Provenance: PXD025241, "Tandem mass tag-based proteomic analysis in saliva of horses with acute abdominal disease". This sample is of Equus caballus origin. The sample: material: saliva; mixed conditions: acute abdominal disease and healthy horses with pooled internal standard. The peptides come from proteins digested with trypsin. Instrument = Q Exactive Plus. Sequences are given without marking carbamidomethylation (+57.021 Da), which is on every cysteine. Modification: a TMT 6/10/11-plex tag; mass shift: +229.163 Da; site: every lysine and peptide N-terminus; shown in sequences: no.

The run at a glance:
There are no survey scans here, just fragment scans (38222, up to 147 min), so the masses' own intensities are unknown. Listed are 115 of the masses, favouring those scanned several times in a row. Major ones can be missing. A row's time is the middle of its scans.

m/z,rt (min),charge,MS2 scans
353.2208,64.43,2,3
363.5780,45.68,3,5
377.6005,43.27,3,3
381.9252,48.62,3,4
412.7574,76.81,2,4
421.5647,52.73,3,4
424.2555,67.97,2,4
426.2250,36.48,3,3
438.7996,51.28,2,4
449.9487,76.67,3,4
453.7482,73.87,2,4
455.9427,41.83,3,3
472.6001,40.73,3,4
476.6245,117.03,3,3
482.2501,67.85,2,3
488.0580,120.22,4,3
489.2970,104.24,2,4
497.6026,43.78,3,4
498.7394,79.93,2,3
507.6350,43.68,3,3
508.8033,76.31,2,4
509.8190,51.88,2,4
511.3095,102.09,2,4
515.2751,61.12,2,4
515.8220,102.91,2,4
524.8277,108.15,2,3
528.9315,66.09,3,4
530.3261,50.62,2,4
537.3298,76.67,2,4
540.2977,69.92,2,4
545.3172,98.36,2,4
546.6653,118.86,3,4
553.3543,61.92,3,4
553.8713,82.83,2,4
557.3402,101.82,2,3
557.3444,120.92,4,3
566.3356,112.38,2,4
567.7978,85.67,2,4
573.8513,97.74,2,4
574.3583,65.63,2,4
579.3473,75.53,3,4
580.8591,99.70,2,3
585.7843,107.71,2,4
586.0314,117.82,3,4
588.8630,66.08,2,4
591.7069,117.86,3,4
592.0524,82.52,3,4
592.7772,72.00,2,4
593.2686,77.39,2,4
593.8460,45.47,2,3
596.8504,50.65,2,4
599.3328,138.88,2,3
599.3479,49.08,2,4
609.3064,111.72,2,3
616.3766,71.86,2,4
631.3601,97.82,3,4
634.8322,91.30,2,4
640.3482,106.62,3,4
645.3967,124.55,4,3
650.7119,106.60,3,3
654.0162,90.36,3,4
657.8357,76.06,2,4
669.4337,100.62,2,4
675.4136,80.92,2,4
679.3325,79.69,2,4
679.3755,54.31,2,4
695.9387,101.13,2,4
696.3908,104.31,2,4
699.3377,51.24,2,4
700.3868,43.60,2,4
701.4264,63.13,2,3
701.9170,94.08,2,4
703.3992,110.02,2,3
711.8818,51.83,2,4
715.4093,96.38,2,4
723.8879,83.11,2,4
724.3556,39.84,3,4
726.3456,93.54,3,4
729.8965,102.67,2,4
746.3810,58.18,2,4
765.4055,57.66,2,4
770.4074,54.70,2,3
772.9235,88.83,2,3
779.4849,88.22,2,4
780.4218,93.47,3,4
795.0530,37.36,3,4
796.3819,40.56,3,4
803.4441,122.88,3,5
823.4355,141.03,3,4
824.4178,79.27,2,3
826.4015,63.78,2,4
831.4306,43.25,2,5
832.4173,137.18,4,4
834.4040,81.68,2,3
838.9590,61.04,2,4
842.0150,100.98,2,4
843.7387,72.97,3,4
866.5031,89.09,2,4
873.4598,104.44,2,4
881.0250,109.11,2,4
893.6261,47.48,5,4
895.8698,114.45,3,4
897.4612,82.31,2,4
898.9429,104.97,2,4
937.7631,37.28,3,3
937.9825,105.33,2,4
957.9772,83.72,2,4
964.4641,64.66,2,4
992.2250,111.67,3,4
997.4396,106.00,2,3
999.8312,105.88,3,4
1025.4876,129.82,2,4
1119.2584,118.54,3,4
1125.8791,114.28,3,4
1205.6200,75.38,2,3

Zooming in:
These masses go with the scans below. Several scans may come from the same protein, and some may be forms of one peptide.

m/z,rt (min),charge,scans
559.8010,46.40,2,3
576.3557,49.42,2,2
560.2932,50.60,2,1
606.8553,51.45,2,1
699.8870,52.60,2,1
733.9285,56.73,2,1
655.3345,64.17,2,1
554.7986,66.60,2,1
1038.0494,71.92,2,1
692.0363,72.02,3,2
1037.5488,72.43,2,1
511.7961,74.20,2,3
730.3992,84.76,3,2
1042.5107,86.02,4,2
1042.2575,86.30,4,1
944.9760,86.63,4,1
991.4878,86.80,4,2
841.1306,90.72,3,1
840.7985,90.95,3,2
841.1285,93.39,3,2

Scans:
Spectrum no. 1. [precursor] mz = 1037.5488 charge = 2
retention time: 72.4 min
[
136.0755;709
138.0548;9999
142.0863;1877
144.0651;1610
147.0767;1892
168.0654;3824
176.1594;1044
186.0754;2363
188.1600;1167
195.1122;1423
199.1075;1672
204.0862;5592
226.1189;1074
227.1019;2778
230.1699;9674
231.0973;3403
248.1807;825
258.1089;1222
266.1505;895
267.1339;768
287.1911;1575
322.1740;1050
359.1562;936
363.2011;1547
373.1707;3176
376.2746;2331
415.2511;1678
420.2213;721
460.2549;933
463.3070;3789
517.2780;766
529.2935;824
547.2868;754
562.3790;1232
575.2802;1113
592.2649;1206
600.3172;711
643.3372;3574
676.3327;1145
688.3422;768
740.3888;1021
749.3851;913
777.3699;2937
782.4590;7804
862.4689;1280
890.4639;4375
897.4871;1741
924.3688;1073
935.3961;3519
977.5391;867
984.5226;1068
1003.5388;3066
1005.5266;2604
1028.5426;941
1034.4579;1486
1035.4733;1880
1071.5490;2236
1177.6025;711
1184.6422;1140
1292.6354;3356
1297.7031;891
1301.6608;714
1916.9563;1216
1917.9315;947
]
Proposed peptide: GQCTTLISSN[+0.9840]GYVSK, probability 0.99
Source protein: Polymeric immunoglobulin receptor (PIGR, A0A9L0T780)
Fragment annotation: Y immonium (136.0755); whole tag (230.1699); b1 (287.1911); y1 (376.2746); b2 (415.2511); y2 (463.3070); a3 (547.2868); y3 (562.3790); b3 (575.2802); b4 (676.3327); a5 (749.3851); b5 (777.3699); y5 (782.4590); a6 (862.4689); b6 (890.4639); y6 (897.4871); y7 (984.5226); b7 (1003.5388); prec-H2O²⁺ (1028.5426); y8 (1071.5490); b9 (1177.6025); y9 (1184.6422); b10 (1292.6354); y10 (1297.7031)

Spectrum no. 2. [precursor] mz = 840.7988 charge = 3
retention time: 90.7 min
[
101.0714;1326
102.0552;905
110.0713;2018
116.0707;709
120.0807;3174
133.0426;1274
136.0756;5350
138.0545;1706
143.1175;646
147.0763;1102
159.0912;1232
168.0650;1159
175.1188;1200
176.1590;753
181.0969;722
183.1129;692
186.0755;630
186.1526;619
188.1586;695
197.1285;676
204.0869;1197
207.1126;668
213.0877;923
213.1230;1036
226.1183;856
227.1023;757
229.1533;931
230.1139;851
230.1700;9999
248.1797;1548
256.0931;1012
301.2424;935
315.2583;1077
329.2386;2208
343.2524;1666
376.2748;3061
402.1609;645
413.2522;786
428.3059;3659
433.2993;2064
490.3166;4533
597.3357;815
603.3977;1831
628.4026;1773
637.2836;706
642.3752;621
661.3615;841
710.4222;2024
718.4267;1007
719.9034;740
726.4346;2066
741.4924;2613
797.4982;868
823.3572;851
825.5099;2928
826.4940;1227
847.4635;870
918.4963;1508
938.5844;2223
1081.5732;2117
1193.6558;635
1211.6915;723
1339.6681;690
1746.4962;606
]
Proposed peptide: VVPGSGVLN[+0.9840]GTQVYAEDLGGK with an M+1 precursor, probability 0.90
Source protein: Polymeric immunoglobulin receptor (PIGR, A0A9L0T780)
Fragment annotation: Q immonium (101.0714); E immonium (102.0552); Y immonium (136.0756); whole tag (230.1700); a1 (301.2424); b1 (329.2386); y1 (376.2748); internal N[+0.9840]GTQ (402.1609); b2 (428.3059); y2 (433.2993); y3 (490.3166); y4 (603.3977); y5 (718.4267); b6 (726.4346); b7 (825.5099); y6 (847.4635); y7 (918.4963); b8 (938.5844); y8 (1081.5732); b11-H2O (1193.6558); b11 (1211.6915)

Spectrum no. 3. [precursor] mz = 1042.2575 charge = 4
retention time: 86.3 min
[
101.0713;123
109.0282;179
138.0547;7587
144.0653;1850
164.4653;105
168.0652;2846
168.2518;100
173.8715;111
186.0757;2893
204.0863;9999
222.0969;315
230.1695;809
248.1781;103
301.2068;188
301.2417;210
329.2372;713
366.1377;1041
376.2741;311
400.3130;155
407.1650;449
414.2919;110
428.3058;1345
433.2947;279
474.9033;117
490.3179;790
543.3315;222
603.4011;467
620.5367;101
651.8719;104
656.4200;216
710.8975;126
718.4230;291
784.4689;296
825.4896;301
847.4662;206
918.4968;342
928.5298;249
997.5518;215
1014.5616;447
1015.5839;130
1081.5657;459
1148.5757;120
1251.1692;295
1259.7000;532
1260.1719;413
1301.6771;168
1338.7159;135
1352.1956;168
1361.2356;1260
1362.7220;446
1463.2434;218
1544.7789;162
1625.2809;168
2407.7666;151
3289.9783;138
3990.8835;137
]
Proposed peptide: VVPGSGVLNGTQVYAEDLGGK plus an N-glycan near 1648 Da; its composition is open, probability 0.90
Source protein: Polymeric immunoglobulin receptor (PIGR, A0A9L0T780)
Fragment annotation: Q immonium (101.0713); HexNAc fragment (138.0547); HexNAc fragment (144.0653); HexNAc-2H2O (168.0652); HexNAc-H2O (186.0757); HexNAc (204.0863); whole tag (230.1695); a1 (301.2417); b1 (329.2372); HexHexNAc (366.1377); y1 (376.2741); a2 (400.3130); b2 (428.3058); y2 (433.2947); y3 (490.3179); y4 (603.4011); y5 (718.4230); b7 (825.4896); y6 (847.4662); y7 (918.4968); y8 (1081.5657); Y0²⁺ (1259.7000); Y1²⁺ (1361.2356)

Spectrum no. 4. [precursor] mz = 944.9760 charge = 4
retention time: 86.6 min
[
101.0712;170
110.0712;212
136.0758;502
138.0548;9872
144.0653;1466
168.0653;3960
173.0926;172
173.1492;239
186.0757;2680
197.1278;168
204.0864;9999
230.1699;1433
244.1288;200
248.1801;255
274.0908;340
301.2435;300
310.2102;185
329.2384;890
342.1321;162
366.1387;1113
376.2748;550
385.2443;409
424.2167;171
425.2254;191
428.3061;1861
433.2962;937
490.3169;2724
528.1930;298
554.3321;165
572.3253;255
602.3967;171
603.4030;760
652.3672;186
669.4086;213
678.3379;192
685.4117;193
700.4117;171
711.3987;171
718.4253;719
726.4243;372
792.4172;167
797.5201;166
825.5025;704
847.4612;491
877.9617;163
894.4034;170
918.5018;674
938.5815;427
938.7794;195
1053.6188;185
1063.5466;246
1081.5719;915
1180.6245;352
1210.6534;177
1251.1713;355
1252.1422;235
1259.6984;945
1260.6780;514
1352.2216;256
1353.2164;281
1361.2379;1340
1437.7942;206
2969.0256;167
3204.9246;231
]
Proposed peptide: VVPGSGVLNGTQVYAEDLGGK with an N-glycan of about 1257 Da, composition not settled, taking the precursor as the M+1 isotope peak, probability 0.90
Source protein: Polymeric immunoglobulin receptor (PIGR, A0A9L0T780)
Fragment annotation: Q immonium (101.0712); Y immonium (136.0758); HexNAc fragment (138.0548); HexNAc fragment (144.0653); HexNAc-2H2O (168.0653); HexNAc-H2O (186.0757); internal VP (197.1278); HexNAc (204.0864); whole tag (230.1699); internal SGV (244.1288); a1 (301.2435); b1 (329.2384); HexHexNAc (366.1387); y1 (376.2748); b2 (428.3061); y2 (433.2962); y3 (490.3169); Hex2HexNAc (528.1930); y4 (603.4030); b5 (669.4086); y5-H2O (700.4117); y5 (718.4253); b6 (726.4243); b7 (825.5025); y6 (847.4612); y7 (918.5018); b8 (938.5815); y8-H2O (1063.5466); y8 (1081.5719); y9 (1180.6245); Y0²⁺ (1259.6984); Y1²⁺ (1361.2379)

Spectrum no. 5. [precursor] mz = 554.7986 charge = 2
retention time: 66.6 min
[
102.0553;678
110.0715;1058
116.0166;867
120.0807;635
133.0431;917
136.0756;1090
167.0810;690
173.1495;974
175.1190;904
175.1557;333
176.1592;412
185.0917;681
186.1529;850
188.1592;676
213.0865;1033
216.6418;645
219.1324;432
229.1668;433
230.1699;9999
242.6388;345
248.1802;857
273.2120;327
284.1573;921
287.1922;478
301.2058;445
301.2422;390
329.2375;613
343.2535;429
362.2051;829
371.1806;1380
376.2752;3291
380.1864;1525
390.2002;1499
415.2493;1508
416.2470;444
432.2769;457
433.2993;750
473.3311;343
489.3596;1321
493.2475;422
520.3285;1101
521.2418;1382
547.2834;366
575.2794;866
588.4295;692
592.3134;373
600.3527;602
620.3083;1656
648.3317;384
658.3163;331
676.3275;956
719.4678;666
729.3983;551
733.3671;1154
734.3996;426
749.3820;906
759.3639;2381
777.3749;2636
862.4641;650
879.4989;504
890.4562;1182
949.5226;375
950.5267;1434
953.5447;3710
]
Compared with scan 1, the neutral mass is about 965.50 Da lighter. The peaks in common include that scan's b1, b2, b3, b4, b5 and b6.
Proposed peptide: GQCTTLIS, probability 0.99
Source protein: Polymeric immunoglobulin receptor (PIGR, A0A9L0T780)
Fragment annotation: C(cam) immonium (133.0431); y2 (219.1324); whole tag (230.1699); b1 (287.1922); b2 (415.2493); a3 (547.2834); b3 (575.2794); a4 (648.3317); b4-H2O (658.3163); b4 (676.3275); a5 (749.3820); b5-H2O (759.3639); b5 (777.3749); a6 (862.4641); b6 (890.4562)

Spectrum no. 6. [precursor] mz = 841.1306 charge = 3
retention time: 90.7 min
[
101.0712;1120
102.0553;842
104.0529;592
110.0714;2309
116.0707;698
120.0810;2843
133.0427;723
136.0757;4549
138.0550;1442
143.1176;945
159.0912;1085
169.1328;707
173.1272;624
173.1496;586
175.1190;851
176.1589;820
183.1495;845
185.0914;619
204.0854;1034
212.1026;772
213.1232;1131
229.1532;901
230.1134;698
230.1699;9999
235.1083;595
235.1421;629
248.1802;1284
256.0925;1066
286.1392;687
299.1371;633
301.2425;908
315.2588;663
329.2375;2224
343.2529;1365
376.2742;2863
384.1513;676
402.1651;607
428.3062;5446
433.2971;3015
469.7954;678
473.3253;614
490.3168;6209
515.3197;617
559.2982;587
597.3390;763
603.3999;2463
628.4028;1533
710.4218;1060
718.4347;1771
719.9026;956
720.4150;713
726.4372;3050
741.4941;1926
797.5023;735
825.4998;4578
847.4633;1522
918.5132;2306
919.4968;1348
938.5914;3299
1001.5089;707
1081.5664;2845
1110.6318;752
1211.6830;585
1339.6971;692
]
Proposed peptide: VVPGSGVLN[+0.9840]GTQVYAEDLGGK with an M+2 precursor, probability 0.90
Source protein: Polymeric immunoglobulin receptor (PIGR, A0A9L0T780)
Fragment annotation: Q immonium (101.0712); E immonium (102.0553); Y immonium (136.0757); internal TQ-H2O (212.1026); internal TQ (230.1134); whole tag (230.1699); internal YA (235.1083); internal LN[+0.9840]G (286.1392); a1 (301.2425); b1 (329.2375); y1 (376.2742); b2 (428.3062); y2 (433.2971); y3 (490.3168); y4 (603.3999); y5 (718.4347); b6 (726.4372); a7 (797.5023); b7 (825.4998); y6 (847.4633); y7 (918.5132); b8 (938.5914); y8 (1081.5664); b10 (1110.6318); b11 (1211.6830)

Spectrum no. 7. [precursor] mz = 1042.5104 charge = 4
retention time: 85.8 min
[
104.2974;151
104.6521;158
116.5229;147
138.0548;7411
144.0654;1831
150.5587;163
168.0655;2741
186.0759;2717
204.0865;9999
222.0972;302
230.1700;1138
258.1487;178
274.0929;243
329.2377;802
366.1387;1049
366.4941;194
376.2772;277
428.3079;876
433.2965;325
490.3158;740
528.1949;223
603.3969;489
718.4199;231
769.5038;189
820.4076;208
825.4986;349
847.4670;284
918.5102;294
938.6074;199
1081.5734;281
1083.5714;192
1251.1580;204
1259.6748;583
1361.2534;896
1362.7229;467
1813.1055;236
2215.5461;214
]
Proposed peptide: VVPGSGVLNGTQVYAEDLGGK carrying about 1648 Da of N-glycan of unsettled composition, taking the precursor as the M+1 isotope peak, probability 0.90
Source protein: Polymeric immunoglobulin receptor (PIGR, A0A9L0T780)
Fragment annotation: HexNAc fragment (138.0548); HexNAc fragment (144.0654); HexNAc-2H2O (168.0655); HexNAc-H2O (186.0759); HexNAc (204.0865); whole tag (230.1700); b1 (329.2377); HexHexNAc (366.1387); y1 (376.2772); b2 (428.3079); y2 (433.2965); y3 (490.3158); Hex2HexNAc (528.1949); y4 (603.3969); y5 (718.4199); b7 (825.4986); y6 (847.4670); y7 (918.5102); y8 (1081.5734); Y4³⁺ (1083.5714); Y0²⁺ (1259.6748); Y1²⁺ (1361.2534)

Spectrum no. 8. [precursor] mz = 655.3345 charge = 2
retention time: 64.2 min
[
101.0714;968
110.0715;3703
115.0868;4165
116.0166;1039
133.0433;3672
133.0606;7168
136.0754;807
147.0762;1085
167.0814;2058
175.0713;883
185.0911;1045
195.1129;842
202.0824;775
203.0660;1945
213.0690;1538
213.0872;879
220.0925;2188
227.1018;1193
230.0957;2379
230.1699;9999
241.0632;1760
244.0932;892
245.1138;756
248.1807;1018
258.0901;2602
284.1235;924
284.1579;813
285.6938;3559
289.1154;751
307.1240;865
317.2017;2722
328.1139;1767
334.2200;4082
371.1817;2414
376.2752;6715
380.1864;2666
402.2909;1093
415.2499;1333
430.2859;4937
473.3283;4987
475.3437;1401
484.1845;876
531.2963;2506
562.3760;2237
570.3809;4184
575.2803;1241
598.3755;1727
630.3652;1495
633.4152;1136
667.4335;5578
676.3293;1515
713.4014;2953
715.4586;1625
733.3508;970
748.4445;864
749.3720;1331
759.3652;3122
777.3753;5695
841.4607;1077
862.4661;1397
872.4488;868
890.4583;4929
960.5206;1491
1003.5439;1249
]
Relative to scan 5, this peptide measures about 201.07 Da heavier. Recurring here: that scan's b2, b3, b4, b5 and b6.
Proposed peptide: GQCTTLISSN, probability 0.99
Source protein: Polymeric immunoglobulin receptor (PIGR, A0A9L0T780)
Fragment annotation: Q immonium (101.0714); C(cam) immonium (133.0433); y1 (133.0606); y2-H2O (202.0824); y2-NH3 (203.0660); y2 (220.0925); whole tag (230.1699); y3-H2O (289.1154); y3 (307.1240); b2 (415.2499); b3 (575.2803); b4 (676.3293); b5-H2O (759.3652); b5 (777.3753); a6 (862.4661); b6-H2O (872.4488); b6 (890.4583); b7 (1003.5439)

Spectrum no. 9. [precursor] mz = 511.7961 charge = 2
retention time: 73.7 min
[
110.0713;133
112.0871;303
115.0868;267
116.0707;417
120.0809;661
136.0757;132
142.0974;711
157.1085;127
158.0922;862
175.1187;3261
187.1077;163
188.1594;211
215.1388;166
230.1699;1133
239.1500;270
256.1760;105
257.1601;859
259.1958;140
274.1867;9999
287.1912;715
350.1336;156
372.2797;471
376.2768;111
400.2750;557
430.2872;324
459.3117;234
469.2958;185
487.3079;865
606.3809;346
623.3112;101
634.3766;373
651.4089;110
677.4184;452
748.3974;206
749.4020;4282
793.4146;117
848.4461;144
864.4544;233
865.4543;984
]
Proposed peptide: GLSFDVR, probability 0.99
Source protein: Polymeric immunoglobulin receptor (PIGR, A0A9L0T780)
Fragment annotation: R-NH3 immonium (112.0871); F immonium (120.0809); y1-H2O (157.1085); y1-NH3 (158.0922); y1 (175.1187); whole tag (230.1699); y2-H2O (256.1760); y2-NH3 (257.1601); a1 (259.1958); y2 (274.1867); b1 (287.1912); internal SFD (350.1336); a2 (372.2797); b2 (400.2750); a3 (459.3117); b3-H2O (469.2958); b3 (487.3079); a4 (606.3809); y5 (623.3112); b4 (634.3766); b5 (749.4020)

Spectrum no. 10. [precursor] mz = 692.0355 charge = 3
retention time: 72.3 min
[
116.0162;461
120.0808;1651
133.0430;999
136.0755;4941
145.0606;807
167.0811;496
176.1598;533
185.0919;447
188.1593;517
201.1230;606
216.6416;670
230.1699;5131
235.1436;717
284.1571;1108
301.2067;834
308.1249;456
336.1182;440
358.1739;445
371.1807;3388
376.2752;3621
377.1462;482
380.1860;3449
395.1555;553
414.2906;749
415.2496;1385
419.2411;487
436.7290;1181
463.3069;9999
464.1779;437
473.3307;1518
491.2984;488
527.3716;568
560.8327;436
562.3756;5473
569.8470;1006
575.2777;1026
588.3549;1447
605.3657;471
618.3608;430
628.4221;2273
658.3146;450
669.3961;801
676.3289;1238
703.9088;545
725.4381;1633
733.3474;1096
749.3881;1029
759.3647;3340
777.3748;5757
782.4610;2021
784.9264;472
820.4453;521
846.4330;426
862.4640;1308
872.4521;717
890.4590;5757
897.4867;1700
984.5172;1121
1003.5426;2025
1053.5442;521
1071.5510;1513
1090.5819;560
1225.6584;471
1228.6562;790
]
Same neutral mass as scan 1, at another charge and at about the same time. The peaks in common include scan 1's b7, y1, y2, y3, y5, y6, y7 and y8.
Proposed peptide: GQCTTLISSN[+0.9840]GYVSK, probability 0.99
Source protein: Polymeric immunoglobulin receptor (PIGR, A0A9L0T780)
Fragment annotation: C(cam) immonium (133.0430); Y immonium (136.0755); internal IS (201.1230); whole tag (230.1699); internal N[+0.9840]GY (336.1182); y1 (376.2752); b2 (415.2496); y2 (463.3069); y3 (562.3756); b3 (575.2777); b4-H2O (658.3146); b4 (676.3289); y4 (725.4381); b5-H2O (759.3647); b5 (777.3748); y5 (782.4610); a6 (862.4640); b6-H2O (872.4521); b6 (890.4590); y6 (897.4867); y7 (984.5172); b7 (1003.5426); y8-H2O (1053.5442); y8 (1071.5510); b8 (1090.5819)

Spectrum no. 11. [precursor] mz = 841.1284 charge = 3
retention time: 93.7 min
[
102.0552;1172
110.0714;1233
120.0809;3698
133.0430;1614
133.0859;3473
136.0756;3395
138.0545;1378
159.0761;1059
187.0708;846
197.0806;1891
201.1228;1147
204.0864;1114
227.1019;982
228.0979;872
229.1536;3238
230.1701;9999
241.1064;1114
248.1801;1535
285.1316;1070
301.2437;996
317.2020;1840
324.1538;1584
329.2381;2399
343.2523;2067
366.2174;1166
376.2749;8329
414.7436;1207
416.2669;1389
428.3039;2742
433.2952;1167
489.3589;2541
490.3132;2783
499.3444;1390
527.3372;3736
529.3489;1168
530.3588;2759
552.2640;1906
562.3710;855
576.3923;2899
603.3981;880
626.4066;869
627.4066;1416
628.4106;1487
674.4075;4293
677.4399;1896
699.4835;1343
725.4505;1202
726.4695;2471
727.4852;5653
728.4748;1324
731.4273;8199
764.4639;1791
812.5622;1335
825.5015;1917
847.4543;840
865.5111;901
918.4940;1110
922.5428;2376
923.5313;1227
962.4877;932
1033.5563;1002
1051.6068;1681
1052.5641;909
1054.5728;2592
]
Proposed peptide: SPIFGPPEIDSVEGTSTSIK with an M+2 precursor, probability 0.99
Source protein: Polymeric immunoglobulin receptor (PIGR, A0A9L0T780)
Fragment annotation: E immonium (102.0552); F immonium (120.0809); whole tag (230.1701); b1 (317.2020); internal PPE (324.1538); y1 (376.2749); y2 (489.3589); a3 (499.3444); b3 (527.3372); internal PPEID (552.2640); y3 (576.3923); b4 (674.4075); y4 (677.4399); b5 (731.4273); y5 (764.4639); y6 (865.5111); y7 (922.5428); b8 (1054.5728)

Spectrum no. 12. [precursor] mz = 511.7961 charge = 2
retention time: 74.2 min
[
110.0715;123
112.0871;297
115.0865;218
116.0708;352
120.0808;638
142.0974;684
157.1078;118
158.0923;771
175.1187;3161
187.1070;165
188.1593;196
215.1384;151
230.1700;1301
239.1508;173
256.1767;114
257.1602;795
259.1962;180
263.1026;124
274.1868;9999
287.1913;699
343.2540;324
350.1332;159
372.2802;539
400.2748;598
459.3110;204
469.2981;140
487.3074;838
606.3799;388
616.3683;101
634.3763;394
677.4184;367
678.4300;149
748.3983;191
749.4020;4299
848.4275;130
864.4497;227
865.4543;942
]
Same precursor as scan 9. Shared peaks include that scan's b1, b2, b3, b4, b5, y1 and y2.
Proposed peptide: GLSFDVR, probability 0.99
Source protein: Polymeric immunoglobulin receptor (PIGR, A0A9L0T780)
Fragment annotation: R-NH3 immonium (112.0871); F immonium (120.0808); y1-H2O (157.1078); y1-NH3 (158.0923); y1 (175.1187); whole tag (230.1700); y2-H2O (256.1767); y2-NH3 (257.1602); a1 (259.1962); internal FD (263.1026); y2 (274.1868); b1 (287.1913); internal SFD (350.1332); a2 (372.2802); b2 (400.2748); a3 (459.3110); b3-H2O (469.2981); b3 (487.3074); a4 (606.3799); b4-H2O (616.3683); b4 (634.3763); b5 (749.4020)

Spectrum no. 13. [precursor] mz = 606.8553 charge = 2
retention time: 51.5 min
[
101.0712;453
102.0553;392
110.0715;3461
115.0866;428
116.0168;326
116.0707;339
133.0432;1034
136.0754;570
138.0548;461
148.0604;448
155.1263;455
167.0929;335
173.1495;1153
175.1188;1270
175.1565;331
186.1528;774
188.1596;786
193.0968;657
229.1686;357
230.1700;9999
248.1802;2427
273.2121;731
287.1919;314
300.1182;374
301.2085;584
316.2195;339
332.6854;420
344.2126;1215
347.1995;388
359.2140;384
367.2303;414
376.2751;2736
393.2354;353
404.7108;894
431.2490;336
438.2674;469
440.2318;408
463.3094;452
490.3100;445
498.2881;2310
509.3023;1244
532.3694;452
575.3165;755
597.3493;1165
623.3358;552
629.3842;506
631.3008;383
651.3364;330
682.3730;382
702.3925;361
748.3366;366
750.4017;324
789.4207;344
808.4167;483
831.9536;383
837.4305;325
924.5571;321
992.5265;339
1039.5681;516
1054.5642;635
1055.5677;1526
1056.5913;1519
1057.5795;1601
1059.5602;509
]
Relative to scan 1, the neutral mass is about 861.39 Da lighter. Recurring here: scan 1's y1 and y2. Moved by the same mass: that scan's b10 to 431.2490 (b2 here).
Proposed peptide: SNGYVSK, probability 0.50
Source protein: Polymeric immunoglobulin receptor (PIGR, A0A9L0T780), if the peptide is right
Fragment annotation: Y immonium (136.0754); whole tag (230.1700); y1 (376.2751); b2 (431.2490); y2 (463.3094); a4 (623.3358); b4 (651.3364); b5 (750.4017); b6 (837.4305)

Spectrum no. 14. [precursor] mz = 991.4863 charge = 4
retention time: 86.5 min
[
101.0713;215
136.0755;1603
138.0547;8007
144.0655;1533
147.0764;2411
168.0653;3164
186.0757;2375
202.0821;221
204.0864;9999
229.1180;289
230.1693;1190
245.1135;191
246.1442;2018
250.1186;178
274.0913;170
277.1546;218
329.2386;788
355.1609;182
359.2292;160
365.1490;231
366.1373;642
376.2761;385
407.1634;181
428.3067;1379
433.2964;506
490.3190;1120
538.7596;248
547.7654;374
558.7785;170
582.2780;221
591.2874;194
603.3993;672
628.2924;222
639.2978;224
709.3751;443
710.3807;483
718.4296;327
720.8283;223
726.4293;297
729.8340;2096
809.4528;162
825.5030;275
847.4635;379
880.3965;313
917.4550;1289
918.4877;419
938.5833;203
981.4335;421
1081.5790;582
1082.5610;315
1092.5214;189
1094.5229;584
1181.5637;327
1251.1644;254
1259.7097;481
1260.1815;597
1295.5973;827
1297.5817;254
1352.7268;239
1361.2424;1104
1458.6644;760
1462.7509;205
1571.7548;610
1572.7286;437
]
Proposed peptide: VVPGSGVLNGTQVYAEDLGGK with an N-glycan of about 1445 Da, composition not settled, probability 0.90
Source protein: Polymeric immunoglobulin receptor (PIGR, A0A9L0T780)
Fragment annotation: Q immonium (101.0713); Y immonium (136.0755); HexNAc fragment (138.0547); HexNAc fragment (144.0655); HexNAc-2H2O (168.0653); HexNAc-H2O (186.0757); internal GSG (202.0821); HexNAc (204.0864); internal DL (229.1180); whole tag (230.1693); b1 (329.2386); HexHexNAc (366.1373); y1 (376.2761); b2 (428.3067); y2 (433.2964); y3 (490.3190); y4 (603.3993); y5 (718.4296); b6 (726.4293); b7 (825.5030); y6 (847.4635); b8 (938.5833); y8 (1081.5790); Y0²⁺ (1259.7097); Y1²⁺ (1361.2424)

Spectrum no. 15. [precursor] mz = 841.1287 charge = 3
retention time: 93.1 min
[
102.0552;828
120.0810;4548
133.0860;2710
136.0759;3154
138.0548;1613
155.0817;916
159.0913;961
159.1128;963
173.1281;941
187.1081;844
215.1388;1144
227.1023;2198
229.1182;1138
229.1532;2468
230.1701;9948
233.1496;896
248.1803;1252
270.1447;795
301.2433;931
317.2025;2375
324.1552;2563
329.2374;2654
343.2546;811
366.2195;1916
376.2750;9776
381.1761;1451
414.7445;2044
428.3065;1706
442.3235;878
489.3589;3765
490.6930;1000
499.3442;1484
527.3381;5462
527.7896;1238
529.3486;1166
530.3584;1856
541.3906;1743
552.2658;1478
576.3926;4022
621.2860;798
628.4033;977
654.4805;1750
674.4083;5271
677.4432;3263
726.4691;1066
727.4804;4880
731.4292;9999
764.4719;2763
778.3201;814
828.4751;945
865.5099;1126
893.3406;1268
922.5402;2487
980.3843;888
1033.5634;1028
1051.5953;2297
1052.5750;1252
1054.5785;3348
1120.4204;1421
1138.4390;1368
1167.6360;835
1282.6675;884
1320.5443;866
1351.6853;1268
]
Proposed peptide: SPIFGPPEIDSVEGTSTSIK with an M+2 precursor, probability 0.99
Source protein: Polymeric immunoglobulin receptor (PIGR, A0A9L0T780)
Fragment annotation: E immonium (102.0552); F immonium (120.0810); internal GP (155.0817); internal SV-CO (159.1128); internal SV (187.1081); internal PE (227.1023); internal ID (229.1182); whole tag (230.1701); b1 (317.2025); internal PPE (324.1552); y1 (376.2750); internal GPPE (381.1761); y2 (489.3589); a3 (499.3442); b3 (527.3381); internal PPEID (552.2658); y3 (576.3926); b4 (674.4083); y4 (677.4432); b5 (731.4292); y5 (764.4719); b6 (828.4751); y6 (865.5099); y7 (922.5402); y8-H2O (1033.5634); y8 (1051.5953); b8 (1054.5785)

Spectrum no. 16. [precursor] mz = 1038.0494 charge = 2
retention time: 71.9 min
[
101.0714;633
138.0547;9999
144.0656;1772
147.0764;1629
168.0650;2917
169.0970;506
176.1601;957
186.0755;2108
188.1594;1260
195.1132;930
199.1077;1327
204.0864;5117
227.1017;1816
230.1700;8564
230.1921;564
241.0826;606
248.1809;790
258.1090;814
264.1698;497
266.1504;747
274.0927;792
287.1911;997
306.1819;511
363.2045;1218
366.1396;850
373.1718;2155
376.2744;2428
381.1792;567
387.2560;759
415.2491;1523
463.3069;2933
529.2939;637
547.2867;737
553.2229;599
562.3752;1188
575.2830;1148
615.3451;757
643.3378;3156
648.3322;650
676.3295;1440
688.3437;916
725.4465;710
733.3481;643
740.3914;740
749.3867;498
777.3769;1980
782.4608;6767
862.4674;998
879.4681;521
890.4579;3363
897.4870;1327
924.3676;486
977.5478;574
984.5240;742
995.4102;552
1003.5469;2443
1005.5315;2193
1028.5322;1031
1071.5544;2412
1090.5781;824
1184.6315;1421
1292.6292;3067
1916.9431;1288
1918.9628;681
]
Proposed peptide: GQCTTLISSN[+0.9840]GYVSK with an M+1 precursor, probability 0.90
Source protein: Polymeric immunoglobulin receptor (PIGR, A0A9L0T780)
Fragment annotation: Q immonium (101.0714); whole tag (230.1700); b1 (287.1911); y1 (376.2744); a2 (387.2560); b2 (415.2491); y2 (463.3069); a3 (547.2867); y3 (562.3752); b3 (575.2830); a4 (648.3322); b4 (676.3295); y4 (725.4465); b5 (777.3769); y5 (782.4608); a6 (862.4674); y6-H2O (879.4681); b6 (890.4579); y6 (897.4870); y7 (984.5240); b7 (1003.5469); prec-H2O²⁺ (1028.5322); y8 (1071.5544); b8 (1090.5781); y9 (1184.6315); b10 (1292.6292)

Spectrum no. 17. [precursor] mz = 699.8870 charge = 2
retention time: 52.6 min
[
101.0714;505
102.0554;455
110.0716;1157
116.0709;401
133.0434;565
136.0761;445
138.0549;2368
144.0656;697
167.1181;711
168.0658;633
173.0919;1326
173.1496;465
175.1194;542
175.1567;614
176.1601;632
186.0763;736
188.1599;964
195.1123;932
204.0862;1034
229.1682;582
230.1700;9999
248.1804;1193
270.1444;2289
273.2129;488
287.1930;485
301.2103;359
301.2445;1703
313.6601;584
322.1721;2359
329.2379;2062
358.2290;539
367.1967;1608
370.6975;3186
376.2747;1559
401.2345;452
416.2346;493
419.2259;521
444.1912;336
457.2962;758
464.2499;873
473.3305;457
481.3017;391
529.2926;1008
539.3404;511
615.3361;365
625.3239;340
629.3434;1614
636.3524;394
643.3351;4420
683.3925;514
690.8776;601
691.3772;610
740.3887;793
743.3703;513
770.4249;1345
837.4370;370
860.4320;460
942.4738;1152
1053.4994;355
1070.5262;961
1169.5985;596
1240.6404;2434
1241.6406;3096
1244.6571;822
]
Proposed peptide: VQGDSGSYK, probability 0.99
Source protein: Polymeric immunoglobulin receptor (PIGR, A0A9L0T780)
Fragment annotation: Q immonium (101.0714); Y immonium (136.0761); whole tag (230.1700); a1 (301.2445); b1 (329.2379); y1 (376.2747); b2 (457.2962); y2 (539.3404); b4 (629.3434); y4 (683.3925); prec-H2O²⁺ (690.8776); prec-NH3²⁺ (691.3772); y5 (770.4249); b7 (860.4320); y7 (942.4738); y8-NH3 (1053.4994); y8 (1070.5262)

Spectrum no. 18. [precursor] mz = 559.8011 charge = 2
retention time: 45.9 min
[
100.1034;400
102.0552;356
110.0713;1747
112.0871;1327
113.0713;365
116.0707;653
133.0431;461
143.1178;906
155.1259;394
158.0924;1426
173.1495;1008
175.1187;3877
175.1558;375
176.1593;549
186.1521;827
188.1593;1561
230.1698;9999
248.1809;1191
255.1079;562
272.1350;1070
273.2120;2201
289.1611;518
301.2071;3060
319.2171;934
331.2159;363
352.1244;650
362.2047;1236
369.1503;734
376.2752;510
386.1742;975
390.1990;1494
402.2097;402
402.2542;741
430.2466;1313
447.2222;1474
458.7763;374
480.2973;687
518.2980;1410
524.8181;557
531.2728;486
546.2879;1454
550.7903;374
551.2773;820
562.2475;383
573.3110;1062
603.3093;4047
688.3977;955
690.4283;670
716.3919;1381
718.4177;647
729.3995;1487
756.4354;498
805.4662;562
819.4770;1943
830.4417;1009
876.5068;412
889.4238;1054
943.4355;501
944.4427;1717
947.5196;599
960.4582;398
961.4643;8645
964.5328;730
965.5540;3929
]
Proposed peptide: CGVGINNR, probability 0.99
Source protein: Polymeric immunoglobulin receptor (PIGR, A0A9L0T780)
Fragment annotation: R-NH3 immonium (112.0871); C(cam) immonium (133.0431); y1-NH3 (158.0924); y1 (175.1187); whole tag (230.1698); y2-NH3 (272.1350); y2 (289.1611); a1 (362.2047); y3-NH3 (386.1742); b1 (390.1990); b2 (447.2222); a3 (518.2980); b3 (546.2879); prec-H2O²⁺ (550.7903); prec-NH3²⁺ (551.2773); y5 (573.3110); b4 (603.3093); a5 (688.3977); b5 (716.3919); y7 (729.3995); b6 (830.4417)

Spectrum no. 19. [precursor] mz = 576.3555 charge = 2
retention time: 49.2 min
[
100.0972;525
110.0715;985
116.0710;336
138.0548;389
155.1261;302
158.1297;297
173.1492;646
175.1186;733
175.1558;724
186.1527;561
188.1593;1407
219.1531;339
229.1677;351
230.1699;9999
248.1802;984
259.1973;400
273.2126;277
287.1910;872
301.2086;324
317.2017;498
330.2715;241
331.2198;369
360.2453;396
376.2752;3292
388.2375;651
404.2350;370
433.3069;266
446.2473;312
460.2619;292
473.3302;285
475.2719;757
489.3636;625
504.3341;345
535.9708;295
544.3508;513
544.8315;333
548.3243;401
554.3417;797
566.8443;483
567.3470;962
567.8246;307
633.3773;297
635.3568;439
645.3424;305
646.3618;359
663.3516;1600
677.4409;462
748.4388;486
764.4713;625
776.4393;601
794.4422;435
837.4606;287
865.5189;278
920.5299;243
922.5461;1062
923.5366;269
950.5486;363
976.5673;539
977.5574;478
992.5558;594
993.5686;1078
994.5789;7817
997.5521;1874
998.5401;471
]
Proposed peptide: GTSTSIK, probability 0.95
Source protein: Polymeric immunoglobulin receptor (PIGR, A0A9L0T780)
Fragment annotation: whole tag (230.1699); a1 (259.1973); b1 (287.1910); a2 (360.2453); y1 (376.2752); b2 (388.2375); b3 (475.2719); y2 (489.3636); prec-H2O²⁺ (567.3470); a5 (635.3568); b5-H2O (645.3424); b5 (663.3516); y4 (677.4409); a6 (748.4388); y5 (764.4713); b6 (776.4393); y6 (865.5189)

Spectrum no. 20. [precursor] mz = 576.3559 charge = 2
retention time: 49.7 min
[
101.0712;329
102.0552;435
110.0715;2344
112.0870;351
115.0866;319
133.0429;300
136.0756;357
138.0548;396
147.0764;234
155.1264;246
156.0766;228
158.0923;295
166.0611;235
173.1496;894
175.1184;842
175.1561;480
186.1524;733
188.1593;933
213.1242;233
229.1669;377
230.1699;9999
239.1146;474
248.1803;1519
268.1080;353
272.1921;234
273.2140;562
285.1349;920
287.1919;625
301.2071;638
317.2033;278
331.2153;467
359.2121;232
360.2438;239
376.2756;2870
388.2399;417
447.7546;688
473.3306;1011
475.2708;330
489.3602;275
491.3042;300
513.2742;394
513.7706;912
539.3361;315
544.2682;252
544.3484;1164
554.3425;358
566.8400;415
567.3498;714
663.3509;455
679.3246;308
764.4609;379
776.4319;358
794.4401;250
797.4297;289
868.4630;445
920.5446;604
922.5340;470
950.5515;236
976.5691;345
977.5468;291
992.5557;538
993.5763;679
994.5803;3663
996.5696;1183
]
Proposed peptide: GTSTSIK, probability 0.30
Source protein: Polymeric immunoglobulin receptor (PIGR, A0A9L0T780), if the peptide is right
Fragment annotation: whole tag (230.1699); b1 (287.1919); a2 (360.2438); y1 (376.2756); b2 (388.2399); b3 (475.2708); y2 (489.3602); prec-H2O²⁺ (567.3498); b5 (663.3509); b6 (776.4319)

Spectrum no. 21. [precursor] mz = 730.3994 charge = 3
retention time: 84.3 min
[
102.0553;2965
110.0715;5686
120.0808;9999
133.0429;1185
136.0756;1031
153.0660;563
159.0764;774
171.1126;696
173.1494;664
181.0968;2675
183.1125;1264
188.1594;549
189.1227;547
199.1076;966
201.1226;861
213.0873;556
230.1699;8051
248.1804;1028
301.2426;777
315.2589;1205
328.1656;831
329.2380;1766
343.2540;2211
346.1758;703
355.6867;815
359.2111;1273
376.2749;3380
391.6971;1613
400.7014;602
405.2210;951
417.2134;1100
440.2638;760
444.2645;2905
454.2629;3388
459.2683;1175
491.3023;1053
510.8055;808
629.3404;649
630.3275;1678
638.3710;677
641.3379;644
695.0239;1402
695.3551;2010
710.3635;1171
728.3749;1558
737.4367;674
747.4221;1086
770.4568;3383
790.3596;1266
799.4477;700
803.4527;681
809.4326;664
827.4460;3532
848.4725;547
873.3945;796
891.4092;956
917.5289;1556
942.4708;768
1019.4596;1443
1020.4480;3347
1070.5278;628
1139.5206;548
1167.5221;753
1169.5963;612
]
Compared with scan 17, this peptide measures about 790.42 Da heavier. Recurring here: scan 17's b1, y1, y7 and y8.
Proposed peptide: VVNIDHLVQGDSGSYK, probability 0.60
Source protein: Polymeric immunoglobulin receptor (PIGR, A0A9L0T780), if the peptide is right
Fragment annotation: H immonium (110.0715); Y immonium (136.0756); whole tag (230.1699); a1 (301.2426); b1 (329.2380); y1 (376.2749); b6²⁺ (454.2629); b7²⁺ (510.8055); b5 (770.4568); y7 (942.4708); y8 (1070.5278); y9 (1169.5963)

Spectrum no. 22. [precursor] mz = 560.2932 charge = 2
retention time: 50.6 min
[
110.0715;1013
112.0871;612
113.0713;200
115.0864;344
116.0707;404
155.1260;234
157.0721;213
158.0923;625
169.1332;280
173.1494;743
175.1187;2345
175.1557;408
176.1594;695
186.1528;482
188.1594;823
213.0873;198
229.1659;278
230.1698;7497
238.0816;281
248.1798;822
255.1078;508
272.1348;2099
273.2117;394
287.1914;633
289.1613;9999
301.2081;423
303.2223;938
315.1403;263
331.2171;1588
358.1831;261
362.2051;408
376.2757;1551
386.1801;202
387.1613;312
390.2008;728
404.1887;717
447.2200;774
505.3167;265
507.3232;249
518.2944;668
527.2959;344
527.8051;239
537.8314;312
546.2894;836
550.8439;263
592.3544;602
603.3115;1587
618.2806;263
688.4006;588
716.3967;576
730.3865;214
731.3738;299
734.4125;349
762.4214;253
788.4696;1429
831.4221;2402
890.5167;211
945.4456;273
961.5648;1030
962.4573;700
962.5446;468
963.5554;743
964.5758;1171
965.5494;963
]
Relative to scan 18, the neutral mass is about 0.98 Da heavier. Recurring here: that scan's b1, b2, b3, b4, b5, y1 and y2. Shifted by that mass: that scan's b6 to 831.4221, y7 to 730.3865.
Proposed peptide: CGVGIN[+0.9840]NR, probability 0.99
Source protein: Polymeric immunoglobulin receptor (PIGR, A0A9L0T780)
Fragment annotation: R-NH3 immonium (112.0871); y1-NH3 (158.0923); y1 (175.1187); whole tag (230.1698); y2-NH3 (272.1348); y2 (289.1613); a1 (362.2051); y3-H2O (386.1801); y3-NH3 (387.1613); b1 (390.2008); y3 (404.1887); b2 (447.2200); a3 (518.2944); b3 (546.2894); b4 (603.3115); a5 (688.4006); b5 (716.3967); y7 (730.3865); b6 (831.4221)

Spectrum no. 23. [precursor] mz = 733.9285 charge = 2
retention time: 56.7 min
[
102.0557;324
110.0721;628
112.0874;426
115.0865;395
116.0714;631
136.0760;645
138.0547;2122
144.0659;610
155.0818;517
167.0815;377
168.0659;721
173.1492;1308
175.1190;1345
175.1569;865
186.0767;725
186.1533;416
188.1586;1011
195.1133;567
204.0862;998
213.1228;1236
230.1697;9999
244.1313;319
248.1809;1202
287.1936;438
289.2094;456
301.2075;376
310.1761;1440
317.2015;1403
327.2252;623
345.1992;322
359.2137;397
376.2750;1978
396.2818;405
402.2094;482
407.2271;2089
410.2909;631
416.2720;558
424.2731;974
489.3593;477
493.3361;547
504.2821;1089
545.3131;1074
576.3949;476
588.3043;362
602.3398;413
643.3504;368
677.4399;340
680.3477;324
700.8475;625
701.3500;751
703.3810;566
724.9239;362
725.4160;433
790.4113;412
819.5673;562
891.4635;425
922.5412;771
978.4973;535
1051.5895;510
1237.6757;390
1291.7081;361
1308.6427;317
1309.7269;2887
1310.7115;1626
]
Against scan 19, the neutral mass is about 315.15 Da heavier. The peaks in common include scan 19's y1, y2 and y4. Shifted by that mass: that scan's b1 to 602.3398 (b4 here), b2 to 703.3810 (b5 here), b3 to 790.4113 (b6 here), b5 to 978.4973 (b8 here).
Proposed peptide: SVEGTSTSIK, probability 0.99
Source protein: Polymeric immunoglobulin receptor (PIGR, A0A9L0T780)
Fragment annotation: E immonium (102.0557); whole tag (230.1697); a1 (289.2094); b1 (317.2015); y1 (376.2750); b2 (416.2720); y2 (489.3593); b3 (545.3131); y3 (576.3949); b4 (602.3398); y4 (677.4399); b5 (703.3810); prec-H2O²⁺ (724.9239); prec-NH3²⁺ (725.4160); b6 (790.4113); b7 (891.4635); y7 (922.5412); b8 (978.4973); y8 (1051.5895)

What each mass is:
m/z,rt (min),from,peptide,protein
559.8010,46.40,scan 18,CGVGINNR,PIGR
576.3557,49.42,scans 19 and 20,GTSTSIK,PIGR
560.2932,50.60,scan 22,CGVGIN[+0.9840]NR,PIGR
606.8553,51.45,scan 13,SNGYVSK (uncertain),"PIGR, if the peptide is right"
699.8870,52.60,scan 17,VQGDSGSYK,PIGR
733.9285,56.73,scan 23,SVEGTSTSIK,PIGR
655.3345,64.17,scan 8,GQCTTLISSN,PIGR
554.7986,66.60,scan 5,GQCTTLIS,PIGR
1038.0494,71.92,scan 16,GQCTTLISSN[+0.9840]GYVSK with an M+1 precursor,PIGR
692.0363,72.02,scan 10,GQCTTLISSN[+0.9840]GYVSK,PIGR
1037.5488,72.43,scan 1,GQCTTLISSN[+0.9840]GYVSK,PIGR
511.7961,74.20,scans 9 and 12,GLSFDVR,PIGR
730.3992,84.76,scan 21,VVNIDHLVQGDSGSYK (uncertain),"PIGR, if the peptide is right"
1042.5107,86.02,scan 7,"VVPGSGVLNGTQVYAEDLGGK, glycosylated (about 1648 Da of glycan, composition uncertain), taking the precursor as the M+1 isotope peak",PIGR
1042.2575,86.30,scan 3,VVPGSGVLNGTQVYAEDLGGK plus an N-glycan near 1648 Da; its composition is open,PIGR
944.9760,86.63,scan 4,"VVPGSGVLNGTQVYAEDLGGK plus an N-glycan near 1257 Da; its composition is open, taking the precursor as the M+1 isotope peak",PIGR
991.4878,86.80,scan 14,VVPGSGVLNGTQVYAEDLGGK plus an N-glycan near 1445 Da; its composition is open,PIGR
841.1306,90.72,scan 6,VVPGSGVLN[+0.9840]GTQVYAEDLGGK with an M+2 precursor,PIGR
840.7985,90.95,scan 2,VVPGSGVLN[+0.9840]GTQVYAEDLGGK with an M+1 precursor,PIGR
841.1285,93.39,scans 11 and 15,SPIFGPPEIDSVEGTSTSIK with an M+2 precursor,PIGR

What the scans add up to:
- Scans 1, 2, 3, 4, 5, 6, 7, 8, 9, 10, 11, 12, 14, 15, 16, 17, 18, 19, 22 and 23: 10 peptides of Polymeric immunoglobulin receptor (PIGR, A0A9L0T780). These scans cover residues 120-139, 162-176, 201-224 and 227-247 of its 862 residues. Scans 13, 20 and 21 may belong here too.